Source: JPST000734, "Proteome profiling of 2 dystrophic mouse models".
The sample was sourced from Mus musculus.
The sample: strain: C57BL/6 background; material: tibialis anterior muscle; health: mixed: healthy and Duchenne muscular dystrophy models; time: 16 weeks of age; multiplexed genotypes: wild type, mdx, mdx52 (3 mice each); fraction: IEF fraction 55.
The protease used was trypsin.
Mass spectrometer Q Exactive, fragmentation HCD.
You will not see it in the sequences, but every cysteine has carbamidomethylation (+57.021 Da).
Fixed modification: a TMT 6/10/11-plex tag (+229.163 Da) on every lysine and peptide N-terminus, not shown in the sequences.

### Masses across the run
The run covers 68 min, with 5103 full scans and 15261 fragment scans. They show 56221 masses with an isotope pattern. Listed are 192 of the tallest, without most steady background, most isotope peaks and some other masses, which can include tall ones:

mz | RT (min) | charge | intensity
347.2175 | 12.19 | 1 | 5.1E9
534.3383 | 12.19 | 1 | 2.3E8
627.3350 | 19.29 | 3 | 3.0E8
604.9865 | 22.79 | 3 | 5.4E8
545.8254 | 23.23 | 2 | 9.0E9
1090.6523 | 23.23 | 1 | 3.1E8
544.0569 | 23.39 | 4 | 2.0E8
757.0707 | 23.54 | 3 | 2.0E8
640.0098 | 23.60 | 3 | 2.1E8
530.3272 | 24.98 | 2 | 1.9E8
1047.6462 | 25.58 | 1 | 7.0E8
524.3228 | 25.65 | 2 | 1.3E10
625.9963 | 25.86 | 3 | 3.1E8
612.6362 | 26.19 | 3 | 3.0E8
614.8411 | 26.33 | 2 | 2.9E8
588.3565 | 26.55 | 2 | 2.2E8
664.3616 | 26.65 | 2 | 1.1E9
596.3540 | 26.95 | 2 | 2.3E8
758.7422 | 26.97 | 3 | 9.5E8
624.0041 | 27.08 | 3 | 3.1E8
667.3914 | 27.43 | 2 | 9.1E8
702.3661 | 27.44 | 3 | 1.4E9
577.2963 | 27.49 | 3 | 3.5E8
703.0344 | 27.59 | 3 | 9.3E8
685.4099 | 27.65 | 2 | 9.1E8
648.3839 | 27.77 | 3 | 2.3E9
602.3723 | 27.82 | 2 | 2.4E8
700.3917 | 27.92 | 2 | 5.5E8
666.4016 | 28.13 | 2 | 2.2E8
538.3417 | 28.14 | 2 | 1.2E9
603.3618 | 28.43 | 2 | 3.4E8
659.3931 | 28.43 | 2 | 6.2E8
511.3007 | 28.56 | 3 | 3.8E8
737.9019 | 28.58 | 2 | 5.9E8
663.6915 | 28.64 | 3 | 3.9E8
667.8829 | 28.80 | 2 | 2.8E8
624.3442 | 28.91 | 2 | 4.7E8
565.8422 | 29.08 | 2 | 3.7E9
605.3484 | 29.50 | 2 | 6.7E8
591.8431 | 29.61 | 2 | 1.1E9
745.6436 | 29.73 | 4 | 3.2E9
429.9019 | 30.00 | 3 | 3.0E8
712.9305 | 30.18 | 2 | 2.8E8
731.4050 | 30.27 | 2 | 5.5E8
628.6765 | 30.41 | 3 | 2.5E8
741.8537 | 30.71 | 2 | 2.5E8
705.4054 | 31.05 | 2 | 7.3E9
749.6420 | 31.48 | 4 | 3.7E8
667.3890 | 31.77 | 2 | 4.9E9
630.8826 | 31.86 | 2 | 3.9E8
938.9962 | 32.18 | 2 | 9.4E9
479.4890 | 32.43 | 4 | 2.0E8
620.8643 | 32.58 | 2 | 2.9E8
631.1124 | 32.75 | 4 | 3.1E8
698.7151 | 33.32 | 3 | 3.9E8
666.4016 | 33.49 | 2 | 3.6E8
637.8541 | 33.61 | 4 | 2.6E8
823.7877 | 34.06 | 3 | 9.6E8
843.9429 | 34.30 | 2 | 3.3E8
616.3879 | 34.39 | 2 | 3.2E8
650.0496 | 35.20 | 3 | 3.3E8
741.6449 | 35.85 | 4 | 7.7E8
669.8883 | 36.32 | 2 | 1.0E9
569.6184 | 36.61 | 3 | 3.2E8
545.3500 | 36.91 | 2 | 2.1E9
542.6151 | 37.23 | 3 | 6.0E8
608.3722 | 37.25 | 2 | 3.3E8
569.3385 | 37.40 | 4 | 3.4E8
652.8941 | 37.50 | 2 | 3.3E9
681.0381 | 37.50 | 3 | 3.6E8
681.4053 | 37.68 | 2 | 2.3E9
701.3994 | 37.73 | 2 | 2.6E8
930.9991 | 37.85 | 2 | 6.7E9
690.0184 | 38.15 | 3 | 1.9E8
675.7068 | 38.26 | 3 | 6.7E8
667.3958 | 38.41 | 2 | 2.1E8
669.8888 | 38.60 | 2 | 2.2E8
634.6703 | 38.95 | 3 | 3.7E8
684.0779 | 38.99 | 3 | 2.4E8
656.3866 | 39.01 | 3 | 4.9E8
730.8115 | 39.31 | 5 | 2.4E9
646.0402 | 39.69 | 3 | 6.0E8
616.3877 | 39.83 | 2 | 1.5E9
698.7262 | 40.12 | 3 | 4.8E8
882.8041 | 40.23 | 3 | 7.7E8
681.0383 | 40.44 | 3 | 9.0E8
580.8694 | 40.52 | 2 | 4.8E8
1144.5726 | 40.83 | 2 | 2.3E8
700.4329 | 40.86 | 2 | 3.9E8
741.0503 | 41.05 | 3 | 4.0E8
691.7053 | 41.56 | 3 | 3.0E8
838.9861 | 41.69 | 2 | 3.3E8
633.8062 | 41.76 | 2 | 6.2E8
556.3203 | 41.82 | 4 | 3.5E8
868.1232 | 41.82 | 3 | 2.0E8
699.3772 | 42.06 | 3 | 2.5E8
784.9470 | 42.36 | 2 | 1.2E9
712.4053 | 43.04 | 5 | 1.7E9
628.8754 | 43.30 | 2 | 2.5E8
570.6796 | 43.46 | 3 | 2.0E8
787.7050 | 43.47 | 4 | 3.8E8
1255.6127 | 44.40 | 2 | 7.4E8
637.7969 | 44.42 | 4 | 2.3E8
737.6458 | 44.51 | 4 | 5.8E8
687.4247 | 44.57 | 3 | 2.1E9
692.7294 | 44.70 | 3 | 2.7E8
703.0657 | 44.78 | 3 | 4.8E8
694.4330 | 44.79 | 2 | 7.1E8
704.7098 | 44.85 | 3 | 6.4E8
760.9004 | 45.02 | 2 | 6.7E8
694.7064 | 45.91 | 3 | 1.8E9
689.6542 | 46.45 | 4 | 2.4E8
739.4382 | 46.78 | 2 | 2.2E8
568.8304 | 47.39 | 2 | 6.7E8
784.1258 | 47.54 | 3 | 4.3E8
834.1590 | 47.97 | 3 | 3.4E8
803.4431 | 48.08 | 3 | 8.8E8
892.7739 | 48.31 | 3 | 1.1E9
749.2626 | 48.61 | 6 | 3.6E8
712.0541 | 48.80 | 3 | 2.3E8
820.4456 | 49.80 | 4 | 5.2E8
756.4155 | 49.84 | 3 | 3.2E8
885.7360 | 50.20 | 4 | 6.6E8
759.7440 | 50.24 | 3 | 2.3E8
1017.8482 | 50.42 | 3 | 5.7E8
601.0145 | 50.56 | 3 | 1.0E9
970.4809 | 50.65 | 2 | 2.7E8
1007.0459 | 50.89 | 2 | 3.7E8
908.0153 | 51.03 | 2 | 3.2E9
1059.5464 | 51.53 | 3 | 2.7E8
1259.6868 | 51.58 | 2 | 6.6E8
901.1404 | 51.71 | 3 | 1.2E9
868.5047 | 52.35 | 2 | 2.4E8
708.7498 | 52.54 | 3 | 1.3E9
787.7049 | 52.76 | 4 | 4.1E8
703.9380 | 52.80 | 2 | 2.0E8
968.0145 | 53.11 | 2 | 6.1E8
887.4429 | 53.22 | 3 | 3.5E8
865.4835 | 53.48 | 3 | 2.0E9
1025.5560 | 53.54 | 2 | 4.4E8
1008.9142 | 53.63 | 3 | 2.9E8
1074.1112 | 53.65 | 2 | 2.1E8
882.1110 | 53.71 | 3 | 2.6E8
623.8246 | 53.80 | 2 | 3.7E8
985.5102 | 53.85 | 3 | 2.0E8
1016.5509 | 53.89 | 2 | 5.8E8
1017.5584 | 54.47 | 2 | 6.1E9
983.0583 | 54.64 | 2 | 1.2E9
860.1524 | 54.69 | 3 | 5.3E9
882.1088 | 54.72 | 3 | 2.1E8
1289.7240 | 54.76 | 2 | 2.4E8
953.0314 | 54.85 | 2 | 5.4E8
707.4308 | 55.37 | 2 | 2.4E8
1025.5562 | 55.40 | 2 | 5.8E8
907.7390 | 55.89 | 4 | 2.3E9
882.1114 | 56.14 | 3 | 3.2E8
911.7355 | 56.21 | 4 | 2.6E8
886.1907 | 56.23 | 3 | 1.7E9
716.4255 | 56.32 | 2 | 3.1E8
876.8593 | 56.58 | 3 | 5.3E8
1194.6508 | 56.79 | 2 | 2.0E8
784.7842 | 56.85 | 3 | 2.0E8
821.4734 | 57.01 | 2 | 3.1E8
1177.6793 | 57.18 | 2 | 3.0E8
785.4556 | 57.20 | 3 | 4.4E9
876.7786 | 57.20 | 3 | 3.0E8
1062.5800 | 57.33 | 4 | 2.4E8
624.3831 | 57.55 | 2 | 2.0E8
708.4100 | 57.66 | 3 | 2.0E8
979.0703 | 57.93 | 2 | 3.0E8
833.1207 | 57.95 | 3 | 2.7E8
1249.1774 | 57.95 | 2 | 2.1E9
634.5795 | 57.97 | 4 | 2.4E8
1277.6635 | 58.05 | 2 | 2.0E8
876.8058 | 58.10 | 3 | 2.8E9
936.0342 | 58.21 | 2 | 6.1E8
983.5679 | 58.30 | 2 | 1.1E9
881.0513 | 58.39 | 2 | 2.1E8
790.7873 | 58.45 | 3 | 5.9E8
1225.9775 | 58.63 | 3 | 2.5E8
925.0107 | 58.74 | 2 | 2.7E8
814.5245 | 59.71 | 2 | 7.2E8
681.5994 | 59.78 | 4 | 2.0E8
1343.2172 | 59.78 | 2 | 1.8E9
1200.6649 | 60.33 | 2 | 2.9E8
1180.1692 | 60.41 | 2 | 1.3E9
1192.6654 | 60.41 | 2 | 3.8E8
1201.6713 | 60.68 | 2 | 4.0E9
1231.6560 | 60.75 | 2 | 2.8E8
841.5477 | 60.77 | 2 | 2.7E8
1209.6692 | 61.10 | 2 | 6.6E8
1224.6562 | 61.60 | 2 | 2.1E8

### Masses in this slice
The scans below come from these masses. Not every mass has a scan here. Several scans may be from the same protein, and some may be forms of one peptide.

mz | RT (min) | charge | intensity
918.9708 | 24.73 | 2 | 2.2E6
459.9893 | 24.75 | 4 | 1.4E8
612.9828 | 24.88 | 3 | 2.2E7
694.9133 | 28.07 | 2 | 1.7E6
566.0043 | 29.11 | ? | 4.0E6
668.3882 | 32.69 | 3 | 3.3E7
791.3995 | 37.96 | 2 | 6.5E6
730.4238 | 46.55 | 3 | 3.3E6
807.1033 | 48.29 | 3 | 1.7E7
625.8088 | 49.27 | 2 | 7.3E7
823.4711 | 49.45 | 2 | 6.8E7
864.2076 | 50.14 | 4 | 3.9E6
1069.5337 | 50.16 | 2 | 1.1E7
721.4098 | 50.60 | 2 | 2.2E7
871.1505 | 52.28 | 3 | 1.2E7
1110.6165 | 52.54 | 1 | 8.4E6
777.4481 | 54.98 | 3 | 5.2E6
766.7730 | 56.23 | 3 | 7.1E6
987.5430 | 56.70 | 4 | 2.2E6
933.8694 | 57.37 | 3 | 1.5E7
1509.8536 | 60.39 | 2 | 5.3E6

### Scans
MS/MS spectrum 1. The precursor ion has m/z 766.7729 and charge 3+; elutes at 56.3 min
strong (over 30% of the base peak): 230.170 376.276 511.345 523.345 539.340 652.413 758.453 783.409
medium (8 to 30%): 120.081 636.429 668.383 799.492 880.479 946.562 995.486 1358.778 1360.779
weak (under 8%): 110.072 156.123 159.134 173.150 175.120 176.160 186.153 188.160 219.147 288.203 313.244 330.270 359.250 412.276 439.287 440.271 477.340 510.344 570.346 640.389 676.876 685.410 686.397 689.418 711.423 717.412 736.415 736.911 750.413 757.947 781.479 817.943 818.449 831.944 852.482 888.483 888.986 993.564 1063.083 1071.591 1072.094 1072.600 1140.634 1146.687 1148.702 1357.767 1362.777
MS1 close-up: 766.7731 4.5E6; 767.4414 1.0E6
Call: D(-18.01)IVEDPDKFYIFK - 0.90
From: Isoform 2 of Sarcalumenin (Srl, Q7TQ48-1) (or a close relative)
Matched peaks: y1 +K (376.276), y2 +F (523.345), y3 +I (636.429), y4 +Y (799.492), y5 +F (946.562), y6++ +K (652.413), y8++ +PD (758.453), b2 +D(-18.01)I (440.271), b3 +V (539.340), b4 +E (668.383), b5 +D (783.409), b7 +PD (995.486), b8++ +K (676.876), b9++ +F (750.413), b10++ +Y (831.944), b11++ +I (888.483), y1-NH3 (359.250), y4-H2O (781.479), a2 (412.276), a3 (511.345), a4 (640.389), PDK internal (570.346), PDKF internal (717.412), PDKFY internal (880.479), PDKFYI internal (993.564), immonium F (120.081), tag ion (230.170), b11++ isotope (888.986)

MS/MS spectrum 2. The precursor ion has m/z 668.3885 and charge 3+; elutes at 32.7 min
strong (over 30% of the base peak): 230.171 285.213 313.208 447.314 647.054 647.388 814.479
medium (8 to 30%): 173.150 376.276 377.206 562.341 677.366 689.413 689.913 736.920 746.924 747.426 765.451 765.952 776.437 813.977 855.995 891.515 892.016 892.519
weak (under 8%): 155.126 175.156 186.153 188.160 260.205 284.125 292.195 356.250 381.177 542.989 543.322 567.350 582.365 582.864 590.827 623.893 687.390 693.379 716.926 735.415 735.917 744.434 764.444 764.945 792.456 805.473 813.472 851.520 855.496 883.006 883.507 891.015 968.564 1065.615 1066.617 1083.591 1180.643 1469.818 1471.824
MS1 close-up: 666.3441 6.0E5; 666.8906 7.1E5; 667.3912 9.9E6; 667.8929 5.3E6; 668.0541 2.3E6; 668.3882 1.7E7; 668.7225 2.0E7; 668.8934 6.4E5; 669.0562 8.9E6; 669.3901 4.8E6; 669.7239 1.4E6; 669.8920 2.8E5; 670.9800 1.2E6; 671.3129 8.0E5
Call: M(+15.99)PPGEIKVDDAK - 0.99
From: NADH dehydrogenase [ubiquinone] iron-sulfur protein 2, mitochondrial (Ndufs2, Q91WD5)
Matched peaks: y1 +K (376.276), y2 +A (447.314), y3 +D (562.341), y4 +D (677.366), y5 +V (776.437), y6++ +K (567.350), y7++ +I (623.893), y9++ +GE (716.926), y10++ +P (765.451), y11++ +P (813.977), y11+++ (542.989), b1 +M(+15.99) (377.206), b5-CH4SO (693.379), a3 (543.322), precursor-CH4SO+++ (647.054), PGE internal (284.125), PPGE internal (381.177), KVDD internal (687.390), PPGEIK internal (851.520), tag ion (230.171), precursor-CH4SO+++ isotope (647.388), y10++ isotope (765.952), y11++ isotope (814.479)

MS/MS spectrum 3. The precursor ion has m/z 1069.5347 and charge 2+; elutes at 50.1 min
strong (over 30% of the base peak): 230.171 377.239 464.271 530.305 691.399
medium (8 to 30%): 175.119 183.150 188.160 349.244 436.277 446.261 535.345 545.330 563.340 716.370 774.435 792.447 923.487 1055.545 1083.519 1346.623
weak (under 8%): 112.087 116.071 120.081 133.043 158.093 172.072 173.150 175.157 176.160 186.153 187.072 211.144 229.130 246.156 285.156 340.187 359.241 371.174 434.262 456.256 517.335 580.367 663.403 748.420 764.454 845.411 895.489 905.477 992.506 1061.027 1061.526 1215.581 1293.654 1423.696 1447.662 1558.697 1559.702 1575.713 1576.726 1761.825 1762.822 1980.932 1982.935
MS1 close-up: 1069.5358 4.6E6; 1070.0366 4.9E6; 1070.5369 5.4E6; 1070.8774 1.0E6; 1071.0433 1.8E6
Call: FSVQTMCPIEGEGNIAR - 0.99
From: Aminoacyl tRNA synthase complex-interacting multifunctional protein 2 (Aimp2, Q8R010)
Matched peaks: y1 +R (175.119), y2 +A (246.156), y3 +I (359.241), y5 +GN (530.305), y7 +GE (716.370), y8 +E (845.411), y10 +PI (1055.545), y11 +C (1215.581), y12 +M (1346.623), y13 +T (1447.662), y16 +SVQ (1761.825), b1 +F (377.239), b2 +S (464.271), b3 +V (563.340), b4 +Q (691.399), b5 +T (792.447), b6 +M (923.487), b7 +C (1083.519), b9 +PI (1293.654), y1-NH3 (158.093), y2-NH3 (229.130), y4-NH3 (456.256), y14-NH3 (1558.697), b2-H2O (446.261), b3-H2O (545.330), b5-H2O (774.435), b6-H2O (905.477), a1 (349.244), a2 (436.277), a3 (535.345), a4 (663.403), a5 (764.454), a6 (895.489), precursor-NH3++ (1061.027), GN internal (172.072), PI-CO internal (183.150), EG internal (187.072), PI internal (211.144), GNI internal (285.156), PIE internal (340.187), CPI internal (371.174), immonium R-NH3 (112.087), immonium F (120.081), immonium C(cam) (133.043), tag ion (230.171), precursor-NH3++ isotope (1061.526), y14-NH3 isotope (1559.702), y16 isotope (1762.822)

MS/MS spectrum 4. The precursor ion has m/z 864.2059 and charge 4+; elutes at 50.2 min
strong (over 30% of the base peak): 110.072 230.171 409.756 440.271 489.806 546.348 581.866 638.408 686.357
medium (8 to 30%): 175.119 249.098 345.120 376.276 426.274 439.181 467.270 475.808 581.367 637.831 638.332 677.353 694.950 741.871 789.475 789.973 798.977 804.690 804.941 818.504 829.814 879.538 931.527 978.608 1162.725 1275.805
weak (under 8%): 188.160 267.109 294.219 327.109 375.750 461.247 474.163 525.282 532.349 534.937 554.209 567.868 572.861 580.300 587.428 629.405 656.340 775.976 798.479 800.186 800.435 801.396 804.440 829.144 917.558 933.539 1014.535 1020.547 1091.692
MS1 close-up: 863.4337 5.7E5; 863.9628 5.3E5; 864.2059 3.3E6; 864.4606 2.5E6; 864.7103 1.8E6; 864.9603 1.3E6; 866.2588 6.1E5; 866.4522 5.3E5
Call: unknown

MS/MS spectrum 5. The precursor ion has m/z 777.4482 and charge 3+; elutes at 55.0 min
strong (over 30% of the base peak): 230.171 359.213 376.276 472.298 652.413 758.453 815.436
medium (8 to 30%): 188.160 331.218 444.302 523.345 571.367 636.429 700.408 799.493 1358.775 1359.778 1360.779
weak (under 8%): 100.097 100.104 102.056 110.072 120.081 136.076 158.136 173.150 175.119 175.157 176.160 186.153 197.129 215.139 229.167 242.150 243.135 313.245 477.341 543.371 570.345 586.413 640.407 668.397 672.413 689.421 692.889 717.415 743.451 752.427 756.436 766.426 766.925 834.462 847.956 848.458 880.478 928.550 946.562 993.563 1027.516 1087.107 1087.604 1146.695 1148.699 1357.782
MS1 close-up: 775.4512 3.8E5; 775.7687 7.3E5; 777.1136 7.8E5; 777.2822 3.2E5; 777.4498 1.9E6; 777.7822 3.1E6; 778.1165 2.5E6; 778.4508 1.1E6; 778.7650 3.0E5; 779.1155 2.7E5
Call: no peptide assigned

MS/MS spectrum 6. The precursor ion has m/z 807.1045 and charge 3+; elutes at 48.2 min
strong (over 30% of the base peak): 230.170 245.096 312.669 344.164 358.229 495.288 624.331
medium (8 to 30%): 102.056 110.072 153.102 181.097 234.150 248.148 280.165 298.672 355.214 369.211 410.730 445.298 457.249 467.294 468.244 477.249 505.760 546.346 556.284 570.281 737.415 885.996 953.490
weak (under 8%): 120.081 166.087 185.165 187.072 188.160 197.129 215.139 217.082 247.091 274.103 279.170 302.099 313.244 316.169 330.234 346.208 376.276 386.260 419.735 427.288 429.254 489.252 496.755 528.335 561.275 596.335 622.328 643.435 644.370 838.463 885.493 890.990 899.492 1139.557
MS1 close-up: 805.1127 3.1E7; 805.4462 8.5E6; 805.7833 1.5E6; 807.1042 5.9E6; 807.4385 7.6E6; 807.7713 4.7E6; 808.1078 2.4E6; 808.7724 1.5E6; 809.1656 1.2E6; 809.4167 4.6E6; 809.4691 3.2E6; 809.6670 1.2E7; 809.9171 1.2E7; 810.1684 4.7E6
Call: QHEITDGEITSKPM(+15.99)VLF - 0.85; alternatively QHEITDGEITSKP(+15.99)MVLF - 0.15
From: Isoform 2 of Sarcalumenin (Srl, Q7TQ48-1) (or a close relative)
Matched peaks, assuming the first: y1 +F (166.087), y2 +L (279.170), y5 +PM(+15.99)V (622.328), b1 +Q (358.229), b2 +H (495.288), b2++ (248.148), b3 +E (624.331), b3++ (312.669), b4 +I (737.415), b4++ (369.211), b5 +T (838.463), b5++ (419.735), b6 +D (953.490), b6++ (477.249), b7++ +G (505.760), b8 +E (1139.557), b8++ (570.281), b12++ (899.492), b5-H2O++ (410.730), b6-H2O++ (468.244), b7-H2O++ (496.755), b8-H2O++ (561.275), a1 (330.234), a2 (467.294), a3 (596.335), GE internal (187.072), IT-H2O internal (197.129), IT internal (215.139), TD internal (217.082), PM(+15.99) internal (245.096), TDG internal (274.103), DGE internal (302.099), PM(+15.99)V internal (344.164), SK-H2O internal (427.288), SK internal (445.298), PM(+15.99)VL internal (457.249), TSK-H2O internal (528.335), TSK internal (546.346), immonium E (102.056), immonium H (110.072), immonium F (120.081), tag ion (230.170)

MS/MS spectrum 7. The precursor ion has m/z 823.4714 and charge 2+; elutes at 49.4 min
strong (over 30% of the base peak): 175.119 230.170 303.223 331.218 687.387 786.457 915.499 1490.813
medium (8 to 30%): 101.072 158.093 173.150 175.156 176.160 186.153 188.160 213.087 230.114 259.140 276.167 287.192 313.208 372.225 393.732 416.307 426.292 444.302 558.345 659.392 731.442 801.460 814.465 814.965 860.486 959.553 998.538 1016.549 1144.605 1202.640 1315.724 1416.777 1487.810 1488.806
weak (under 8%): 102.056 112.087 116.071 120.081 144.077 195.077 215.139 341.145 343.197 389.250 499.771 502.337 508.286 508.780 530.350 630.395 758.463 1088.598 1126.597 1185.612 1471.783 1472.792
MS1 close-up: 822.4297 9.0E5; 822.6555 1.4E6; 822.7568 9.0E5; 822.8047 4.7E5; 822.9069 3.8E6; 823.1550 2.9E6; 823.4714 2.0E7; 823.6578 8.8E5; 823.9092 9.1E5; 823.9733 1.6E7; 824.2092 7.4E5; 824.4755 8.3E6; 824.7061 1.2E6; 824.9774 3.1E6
Call: TINEVETQILTR - 0.99
From: Alpha-actinin-2 (Actn2, Q9JI91)
Matched peaks: y1 +R (175.119), y2 +T (276.167), y3 +L (389.250), y4 +I (502.337), y5 +Q (630.395), y6 +T (731.442), y7 +E (860.486), y8 +V (959.553), y9 +E (1088.598), y10 +N (1202.640), y11 +I (1315.724), b1 +T (331.218), b2 +I (444.302), b3 +N (558.345), b4 +E (687.387), b5 +V (786.457), b6 +E (915.499), b7 +T (1016.549), b8 +Q (1144.605), y1-NH3 (158.093), y2-NH3 (259.140), y3-NH3 (372.225), y10-NH3 (1185.612), b2-H2O (426.292), b7-H2O (998.538), b8-H2O (1126.597), a1 (303.223), a2 (416.307), a3 (530.350), a4 (659.392), a5 (758.463), precursor-H2O++ (814.465), precursor-NH3++ (814.965), LT internal (215.139), TQ internal (230.114), TQI internal (343.197), immonium Q (101.072), immonium E (102.056), immonium R-NH3 (112.087), tag ion (230.170)

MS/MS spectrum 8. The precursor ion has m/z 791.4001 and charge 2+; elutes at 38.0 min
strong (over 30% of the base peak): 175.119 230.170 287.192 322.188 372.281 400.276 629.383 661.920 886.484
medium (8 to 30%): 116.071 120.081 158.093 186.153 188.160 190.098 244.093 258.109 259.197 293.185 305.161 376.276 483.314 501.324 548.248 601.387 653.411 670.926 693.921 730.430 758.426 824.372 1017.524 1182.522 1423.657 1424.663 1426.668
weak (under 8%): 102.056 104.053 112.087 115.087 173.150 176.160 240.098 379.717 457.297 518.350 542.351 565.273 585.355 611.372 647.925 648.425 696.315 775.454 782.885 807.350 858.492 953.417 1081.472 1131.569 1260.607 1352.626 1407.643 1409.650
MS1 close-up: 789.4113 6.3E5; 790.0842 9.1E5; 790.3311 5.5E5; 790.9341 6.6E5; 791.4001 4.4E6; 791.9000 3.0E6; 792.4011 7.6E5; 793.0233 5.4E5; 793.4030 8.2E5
Call: GITQEQMNEFR - 0.99
From: Alpha-actinin-2 (Actn2, Q9JI91)
Matched peaks: y1 +R (175.119), y2 +F (322.188), y4 +NE (565.273), y5 +M (696.315), y6 +Q (824.372), y7 +E (953.417), y8 +Q (1081.472), y9 +T (1182.522), b1 +G (287.192), b2 +I (400.276), b3 +T (501.324), b4 +Q (629.383), b5 +E (758.426), b6 +Q (886.484), b7 +M (1017.524), b8 +N (1131.569), b9 +E (1260.607), y1-NH3 (158.093), y2-NH3 (305.161), y4-NH3 (548.248), y6-NH3 (807.350), b3-H2O (483.314), b4-H2O (611.372), a1 (259.197), a2 (372.281), a4 (601.387), a5 (730.430), a6 (858.492), precursor-NH3++ (782.885), QE-H2O internal (240.098), NE internal (244.093), QE internal (258.109), immonium E (102.056), immonium M (104.053), immonium R-NH3 (112.087), immonium F (120.081), tag ion (230.170)

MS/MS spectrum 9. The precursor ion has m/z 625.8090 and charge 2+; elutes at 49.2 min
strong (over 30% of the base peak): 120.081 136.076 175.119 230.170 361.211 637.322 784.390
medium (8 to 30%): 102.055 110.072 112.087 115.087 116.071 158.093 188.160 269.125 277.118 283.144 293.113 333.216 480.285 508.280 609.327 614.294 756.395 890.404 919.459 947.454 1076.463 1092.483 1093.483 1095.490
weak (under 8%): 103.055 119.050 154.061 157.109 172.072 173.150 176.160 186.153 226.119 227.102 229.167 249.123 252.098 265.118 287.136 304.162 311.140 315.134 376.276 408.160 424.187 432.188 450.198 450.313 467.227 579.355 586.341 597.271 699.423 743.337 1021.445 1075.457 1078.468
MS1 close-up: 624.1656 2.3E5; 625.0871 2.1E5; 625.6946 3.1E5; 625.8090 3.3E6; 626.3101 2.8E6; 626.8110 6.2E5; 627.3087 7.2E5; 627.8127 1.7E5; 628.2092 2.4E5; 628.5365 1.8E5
Call: MFEFYER - 0.99
From: NADH dehydrogenase [ubiquinone] iron-sulfur protein 2, mitochondrial (Ndufs2, Q91WD5)
Matched peaks: y1 +R (175.119), y2 +E (304.162), y3 +Y (467.227), y4 +F (614.294), y5 +E (743.337), y6 +F (890.404), b1 +M (361.211), b2 +F (508.280), b3 +E (637.322), b4 +F (784.390), b5 +Y (947.454), y1-H2O (157.109), y1-NH3 (158.093), y2-NH3 (287.136), y3-NH3 (450.198), y4-NH3 (597.271), a1 (333.216), a2 (480.285), a3 (609.327), a4 (756.395), a5 (919.459), FE-CO internal (249.123), YE-CO internal (265.118), FE internal (277.118), FY-CO internal (283.144), YE internal (293.113), FY internal (311.140), FEF internal (424.187), immonium E (102.055), immonium R-NH3 (112.087), immonium F (120.081), immonium Y (136.076), tag ion (230.170)

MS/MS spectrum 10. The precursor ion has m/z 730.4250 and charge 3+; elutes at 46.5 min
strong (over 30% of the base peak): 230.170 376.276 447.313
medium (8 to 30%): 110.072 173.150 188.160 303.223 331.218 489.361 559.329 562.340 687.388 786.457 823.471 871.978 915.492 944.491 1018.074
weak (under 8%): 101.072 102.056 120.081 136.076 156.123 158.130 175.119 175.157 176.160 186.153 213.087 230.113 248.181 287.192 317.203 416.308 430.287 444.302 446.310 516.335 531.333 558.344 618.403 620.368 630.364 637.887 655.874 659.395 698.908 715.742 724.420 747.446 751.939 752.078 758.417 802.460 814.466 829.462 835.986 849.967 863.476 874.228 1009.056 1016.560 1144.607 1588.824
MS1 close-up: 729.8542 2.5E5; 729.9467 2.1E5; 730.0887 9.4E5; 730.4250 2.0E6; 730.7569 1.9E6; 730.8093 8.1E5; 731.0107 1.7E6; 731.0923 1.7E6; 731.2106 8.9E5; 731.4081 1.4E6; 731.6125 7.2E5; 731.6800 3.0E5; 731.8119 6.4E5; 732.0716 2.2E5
Against scan 7, the neutral mass is about 543.32 Da heavier. Recurring here: scan 7's b1, b2, b3, b4, b5, b6 and b8.
Call: TINEVETQILTRDAK - 0.99
From: Alpha-actinin-2 (Actn2, Q9JI91)
Matched peaks: y1 +K (376.276), y2 +A (447.313), y3 +D (562.340), y9++ (637.887), y11++ +VE (751.939), b1 +T (331.218), b2 +I (444.302), b3 +N (558.344), b4 +E (687.388), b5 +V (786.457), b6 +E (915.492), b8 +TQ (1144.607), b12++ (814.466), b13++ +D (871.978), y2-NH3 (430.287), y5-NH3 (802.460), a1 (303.223), a2 (416.308), a4 (659.395), precursor-H2O+++ (724.420), TQ internal (230.113), immonium Q (101.072), immonium E (102.056), tag ion (230.170)

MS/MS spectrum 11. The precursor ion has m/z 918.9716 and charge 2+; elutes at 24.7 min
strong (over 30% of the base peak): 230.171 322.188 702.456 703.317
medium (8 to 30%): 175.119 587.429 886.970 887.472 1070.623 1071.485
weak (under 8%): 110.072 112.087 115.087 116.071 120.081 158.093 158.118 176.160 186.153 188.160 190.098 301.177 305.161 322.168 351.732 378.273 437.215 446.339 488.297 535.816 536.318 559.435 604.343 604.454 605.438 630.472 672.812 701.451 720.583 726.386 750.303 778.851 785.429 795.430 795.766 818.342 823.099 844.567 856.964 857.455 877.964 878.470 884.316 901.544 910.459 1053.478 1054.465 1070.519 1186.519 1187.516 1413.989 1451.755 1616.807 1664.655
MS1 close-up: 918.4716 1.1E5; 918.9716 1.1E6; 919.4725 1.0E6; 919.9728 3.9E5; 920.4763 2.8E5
Call: KN(+0.98)GLM(+15.99)DHEDFR - 0.90
From: Alpha-actinin-2 (Actn2, Q9JI91)
Matched peaks: y1 +R (175.119), y2 +F (322.188), y3 +D (437.215), y5 +HE (703.317), y6 +D (818.342), b1 +K (587.429), b2 +N(+0.98) (702.456), y1-NH3 (158.093), y2-NH3 (305.161), y9-CH4SO (1071.485), y10-CH4SO (1186.519), b6-CH4SO (1070.623), b9-CH4SO (1451.755), a1 (559.435), precursor-CH4SO++ (886.970), precursor-NH3++ (910.459), immonium H (110.072), immonium R-NH3 (112.087), immonium F (120.081), tag ion (230.171), precursor-CH4SO++ isotope (887.472)

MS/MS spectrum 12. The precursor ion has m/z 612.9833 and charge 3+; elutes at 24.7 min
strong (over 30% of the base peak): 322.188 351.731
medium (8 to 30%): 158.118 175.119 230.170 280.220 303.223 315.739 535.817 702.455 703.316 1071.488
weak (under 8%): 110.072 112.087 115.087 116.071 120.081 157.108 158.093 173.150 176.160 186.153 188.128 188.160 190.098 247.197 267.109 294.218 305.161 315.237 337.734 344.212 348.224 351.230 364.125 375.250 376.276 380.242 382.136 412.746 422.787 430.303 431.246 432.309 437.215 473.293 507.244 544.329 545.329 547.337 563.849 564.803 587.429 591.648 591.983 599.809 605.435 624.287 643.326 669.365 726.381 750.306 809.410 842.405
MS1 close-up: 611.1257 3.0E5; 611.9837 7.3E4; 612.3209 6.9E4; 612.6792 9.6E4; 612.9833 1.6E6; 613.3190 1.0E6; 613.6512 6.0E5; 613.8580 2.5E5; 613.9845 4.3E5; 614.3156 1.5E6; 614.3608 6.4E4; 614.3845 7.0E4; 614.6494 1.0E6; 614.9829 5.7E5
Same neutral mass as scan 11, at another charge and at about the same time. Recurring here: scan 11's b1, b2, y1, y2, y3 and y5.
Call: KN(+0.98)GLM(+15.99)DHEDFR - 0.99
From: Alpha-actinin-2 (Actn2, Q9JI91)
Matched peaks: y1 +R (175.119), y2 +F (322.188), y3 +D (437.215), y5 +HE (703.316), b1 +K (587.429), b1++ (294.218), b2 +N(+0.98) (702.455), b2++ (351.731), b3++ +G (380.242), y1-H2O (157.108), y1-NH3 (158.093), y2-NH3 (305.161), y9-CH4SO (1071.488), precursor-CH4SO+++ (591.648), HE internal (267.109), DHE-H2O internal (364.125), DHE internal (382.136), immonium H (110.072), immonium R-NH3 (112.087), immonium F (120.081), tag ion (230.170), precursor-CH4SO+++ isotope (591.983)

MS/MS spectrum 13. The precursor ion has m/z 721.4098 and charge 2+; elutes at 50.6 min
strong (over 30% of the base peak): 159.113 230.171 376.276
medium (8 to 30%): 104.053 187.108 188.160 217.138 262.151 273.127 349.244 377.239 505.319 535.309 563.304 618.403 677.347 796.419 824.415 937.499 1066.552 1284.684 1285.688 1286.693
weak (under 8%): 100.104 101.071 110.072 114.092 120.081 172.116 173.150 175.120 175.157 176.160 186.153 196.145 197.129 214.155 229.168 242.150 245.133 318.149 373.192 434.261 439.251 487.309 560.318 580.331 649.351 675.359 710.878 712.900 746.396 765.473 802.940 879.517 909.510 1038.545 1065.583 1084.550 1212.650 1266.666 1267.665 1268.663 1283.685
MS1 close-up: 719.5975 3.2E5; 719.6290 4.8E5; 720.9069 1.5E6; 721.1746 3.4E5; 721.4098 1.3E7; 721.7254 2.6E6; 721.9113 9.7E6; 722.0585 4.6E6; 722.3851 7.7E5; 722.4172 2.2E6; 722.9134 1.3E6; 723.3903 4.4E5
Call: FGQ(+0.98)NFLEK - 0.99
From: Isoform 2 of Sarcalumenin (Srl, Q7TQ48-1) (or a close relative)
Matched peaks: y1 +K (376.276), y2 +E (505.319), y3 +L (618.403), y4 +F (765.473), y5 +N (879.517), y7 +GQ(+0.98) (1065.583), b1 +F (377.239), b2 +G (434.261), b3 +Q(+0.98) (563.304), b4 +N (677.347), b5 +F (824.415), b6 +L (937.499), b7 +E (1066.552), y2-H2O (487.309), a1 (349.244), a3 (535.309), a4 (649.351), a5 (796.419), a6 (909.510), a7 (1038.545), precursor-NH3++ (712.900), immonium F (120.081), tag ion (230.171)

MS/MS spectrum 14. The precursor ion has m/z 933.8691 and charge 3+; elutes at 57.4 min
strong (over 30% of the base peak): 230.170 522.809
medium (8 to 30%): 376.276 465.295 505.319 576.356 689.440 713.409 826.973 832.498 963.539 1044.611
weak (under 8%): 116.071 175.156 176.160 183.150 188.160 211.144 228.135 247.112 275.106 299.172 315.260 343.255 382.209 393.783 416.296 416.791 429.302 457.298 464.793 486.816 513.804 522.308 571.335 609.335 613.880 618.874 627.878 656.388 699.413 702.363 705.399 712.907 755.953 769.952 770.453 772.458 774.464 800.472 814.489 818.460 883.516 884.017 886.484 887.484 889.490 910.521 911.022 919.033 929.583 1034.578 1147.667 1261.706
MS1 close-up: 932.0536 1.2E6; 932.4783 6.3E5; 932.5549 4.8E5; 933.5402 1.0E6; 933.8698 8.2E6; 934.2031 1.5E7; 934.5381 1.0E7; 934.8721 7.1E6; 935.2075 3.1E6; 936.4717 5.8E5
Call: LNKDDPIGNINLAME(+14.02)IAEK - 0.90
From: Alpha-actinin-2 (Actn2, Q9JI91)
Matched peaks: y1 +K (376.276), y2 +E (505.319), y3 +A (576.356), y4 +I (689.440), y5 +E(+14.02) (832.498), y6 +M (963.539), y7 +A (1034.578), y8 +L (1147.667), y9 +N (1261.706), b1 +L (343.255), b2 +N (457.298), b4 +KD (929.583), b4++ (465.295), b5 +D (1044.611), b5++ (522.809), b6++ +P (571.335), b7++ +I (627.878), b8++ +G (656.388), b9++ +N (713.409), b10++ +I (769.952), b11++ +N (826.973), b12++ +L (883.516), b13++ +A (919.033), y5-H2O (814.489), b5-H2O++ (513.804), b7-H2O++ (618.874), b11-NH3++ (818.460), b13-NH3++ (910.521), a1 (315.260), a2 (429.302), PI-CO internal (183.150), PI internal (211.144), NI internal (228.135), ME(+14.02)-CO internal (247.112), ME(+14.02) internal (275.106), NLA internal (299.172), PIGN internal (382.209), PIGNIN internal (609.335), NKDD internal (702.363), tag ion (230.170), b10++ isotope (770.453), b12++ isotope (884.017), b13-NH3++ isotope (911.022)

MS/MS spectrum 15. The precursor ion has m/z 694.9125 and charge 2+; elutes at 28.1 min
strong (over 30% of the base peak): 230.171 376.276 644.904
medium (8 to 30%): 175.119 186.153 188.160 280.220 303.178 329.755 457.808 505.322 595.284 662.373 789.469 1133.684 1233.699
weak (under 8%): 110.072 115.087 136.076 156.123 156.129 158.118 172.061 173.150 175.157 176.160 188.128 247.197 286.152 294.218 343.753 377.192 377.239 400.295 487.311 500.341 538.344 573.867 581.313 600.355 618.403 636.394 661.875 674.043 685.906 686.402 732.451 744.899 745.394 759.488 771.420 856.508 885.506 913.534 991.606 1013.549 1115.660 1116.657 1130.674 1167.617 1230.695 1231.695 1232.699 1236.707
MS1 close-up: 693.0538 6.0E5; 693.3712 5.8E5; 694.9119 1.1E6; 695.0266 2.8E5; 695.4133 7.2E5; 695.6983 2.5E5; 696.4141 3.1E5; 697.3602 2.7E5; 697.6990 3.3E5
Call: ANLENLEK - 0.85
From: V-type proton ATPase subunit C 2 (Atp6v1c2, Q99L60)
Matched peaks: y1 +K (376.276), y2 +E (505.322), y3 +L (618.403), y4 +N (732.451), b5 (771.420), b7 +LE (1013.549), y2-H2O (487.311), a3 (500.341), precursor-H2O++ (685.906), precursor-NH3++ (686.402), tag ion (230.171)

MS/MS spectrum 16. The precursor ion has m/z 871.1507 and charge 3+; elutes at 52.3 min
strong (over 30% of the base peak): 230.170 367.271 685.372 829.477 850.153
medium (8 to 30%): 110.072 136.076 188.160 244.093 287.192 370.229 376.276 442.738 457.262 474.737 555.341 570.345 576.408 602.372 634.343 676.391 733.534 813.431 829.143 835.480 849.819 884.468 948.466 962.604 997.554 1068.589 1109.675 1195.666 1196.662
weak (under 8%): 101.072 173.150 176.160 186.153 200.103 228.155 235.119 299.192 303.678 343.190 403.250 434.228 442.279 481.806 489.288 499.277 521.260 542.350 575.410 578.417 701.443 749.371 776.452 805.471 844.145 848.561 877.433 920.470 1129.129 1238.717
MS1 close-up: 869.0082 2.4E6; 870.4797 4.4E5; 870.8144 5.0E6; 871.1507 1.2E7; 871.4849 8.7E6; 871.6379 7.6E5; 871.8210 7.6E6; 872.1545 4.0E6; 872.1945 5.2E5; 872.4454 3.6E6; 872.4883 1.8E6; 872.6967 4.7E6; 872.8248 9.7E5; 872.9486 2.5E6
Call: GM(+15.99)SIDQALAQLEFNDKK - 0.99
From: Large ribosomal subunit protein uL22m (Mrpl22, Q8BU88)
Matched peaks: y1 +K (376.276), y2 +K (733.534), y2++ (367.271), y3 +D (848.561), y4 +N (962.604), y4++ (481.806), y5 +F (1109.675), y5++ (555.341), y6 +E (1238.717), b1 +G (287.192), b2 +M(+15.99) (434.228), b3 +S (521.260), b4 +I (634.343), b5 +D (749.371), b6 +Q (877.433), b7 +A (948.466), b2-CH4SO (370.229), b3-CH4SO (457.262), b4-CH4SO (570.345), b5-CH4SO (685.372), b6-CH4SO (813.431), b7-CH4SO (884.468), b8-CH4SO (997.554), b9-CH4SO (1068.589), a7 (920.470), precursor-CH4SO+++ (849.819), immonium Q (101.072), tag ion (230.170), precursor-CH4SO+++ isotope (850.153)

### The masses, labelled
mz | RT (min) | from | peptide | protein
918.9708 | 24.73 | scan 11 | KN(+0.98)GLM(+15.99)DHEDFR | Actn2
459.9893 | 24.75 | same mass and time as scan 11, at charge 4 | KN(+0.98)GLM(+15.99)DHEDFR | Actn2
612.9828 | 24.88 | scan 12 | KN(+0.98)GLM(+15.99)DHEDFR | Actn2
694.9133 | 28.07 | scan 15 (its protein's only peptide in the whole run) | ANLENLEK | Atp6v1c2 (rests on one peptide)
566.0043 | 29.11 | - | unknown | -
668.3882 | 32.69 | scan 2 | M(+15.99)PPGEIKVDDAK | Ndufs2
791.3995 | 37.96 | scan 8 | GITQEQMNEFR | Actn2
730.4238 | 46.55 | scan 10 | TINEVETQILTRDAK | Actn2
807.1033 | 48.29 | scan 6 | QHEITDGEITSKPM(+15.99)VLF (site uncertain) | Srl (or a close relative)
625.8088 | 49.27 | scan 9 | MFEFYER | Ndufs2
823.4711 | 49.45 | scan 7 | TINEVETQILTR | Actn2
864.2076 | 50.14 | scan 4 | unknown | -
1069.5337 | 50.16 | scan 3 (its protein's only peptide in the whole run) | FSVQTMCPIEGEGNIAR | Aimp2 (rests on one peptide)
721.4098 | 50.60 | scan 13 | FGQ(+0.98)NFLEK | Srl (or a close relative)
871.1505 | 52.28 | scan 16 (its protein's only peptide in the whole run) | GM(+15.99)SIDQALAQLEFNDKK | Mrpl22 (rests on one peptide)
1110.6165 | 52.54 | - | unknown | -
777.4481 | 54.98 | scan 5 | unknown | -
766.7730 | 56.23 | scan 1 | D(-18.01)IVEDPDKFYIFK | Srl (or a close relative)
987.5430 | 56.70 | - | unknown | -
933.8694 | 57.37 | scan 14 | LNKDDPIGNINLAME(+14.02)IAEK | Actn2
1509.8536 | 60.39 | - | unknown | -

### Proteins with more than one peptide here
- Scans 1, 6 and 13: 3 peptides of Isoform 2 of Sarcalumenin (Srl, Q7TQ48-1). These scans cover residues 519-535, 602-609 and 807-819 of its 910 residues. Each could also come from a close relative.
- Scans 2 and 9: 2 peptides of NADH dehydrogenase [ubiquinone] iron-sulfur protein 2, mitochondrial (Ndufs2, Q91WD5). These scans cover residues 210-216 and 351-362 of its 463 residues.
- Scans 7, 8, 10, 11, 12 and 14: 5 peptides of Alpha-actinin-2 (Actn2, Q9JI91). These scans cover residues 203-221, 734-759 and 769-779 of its 894 residues.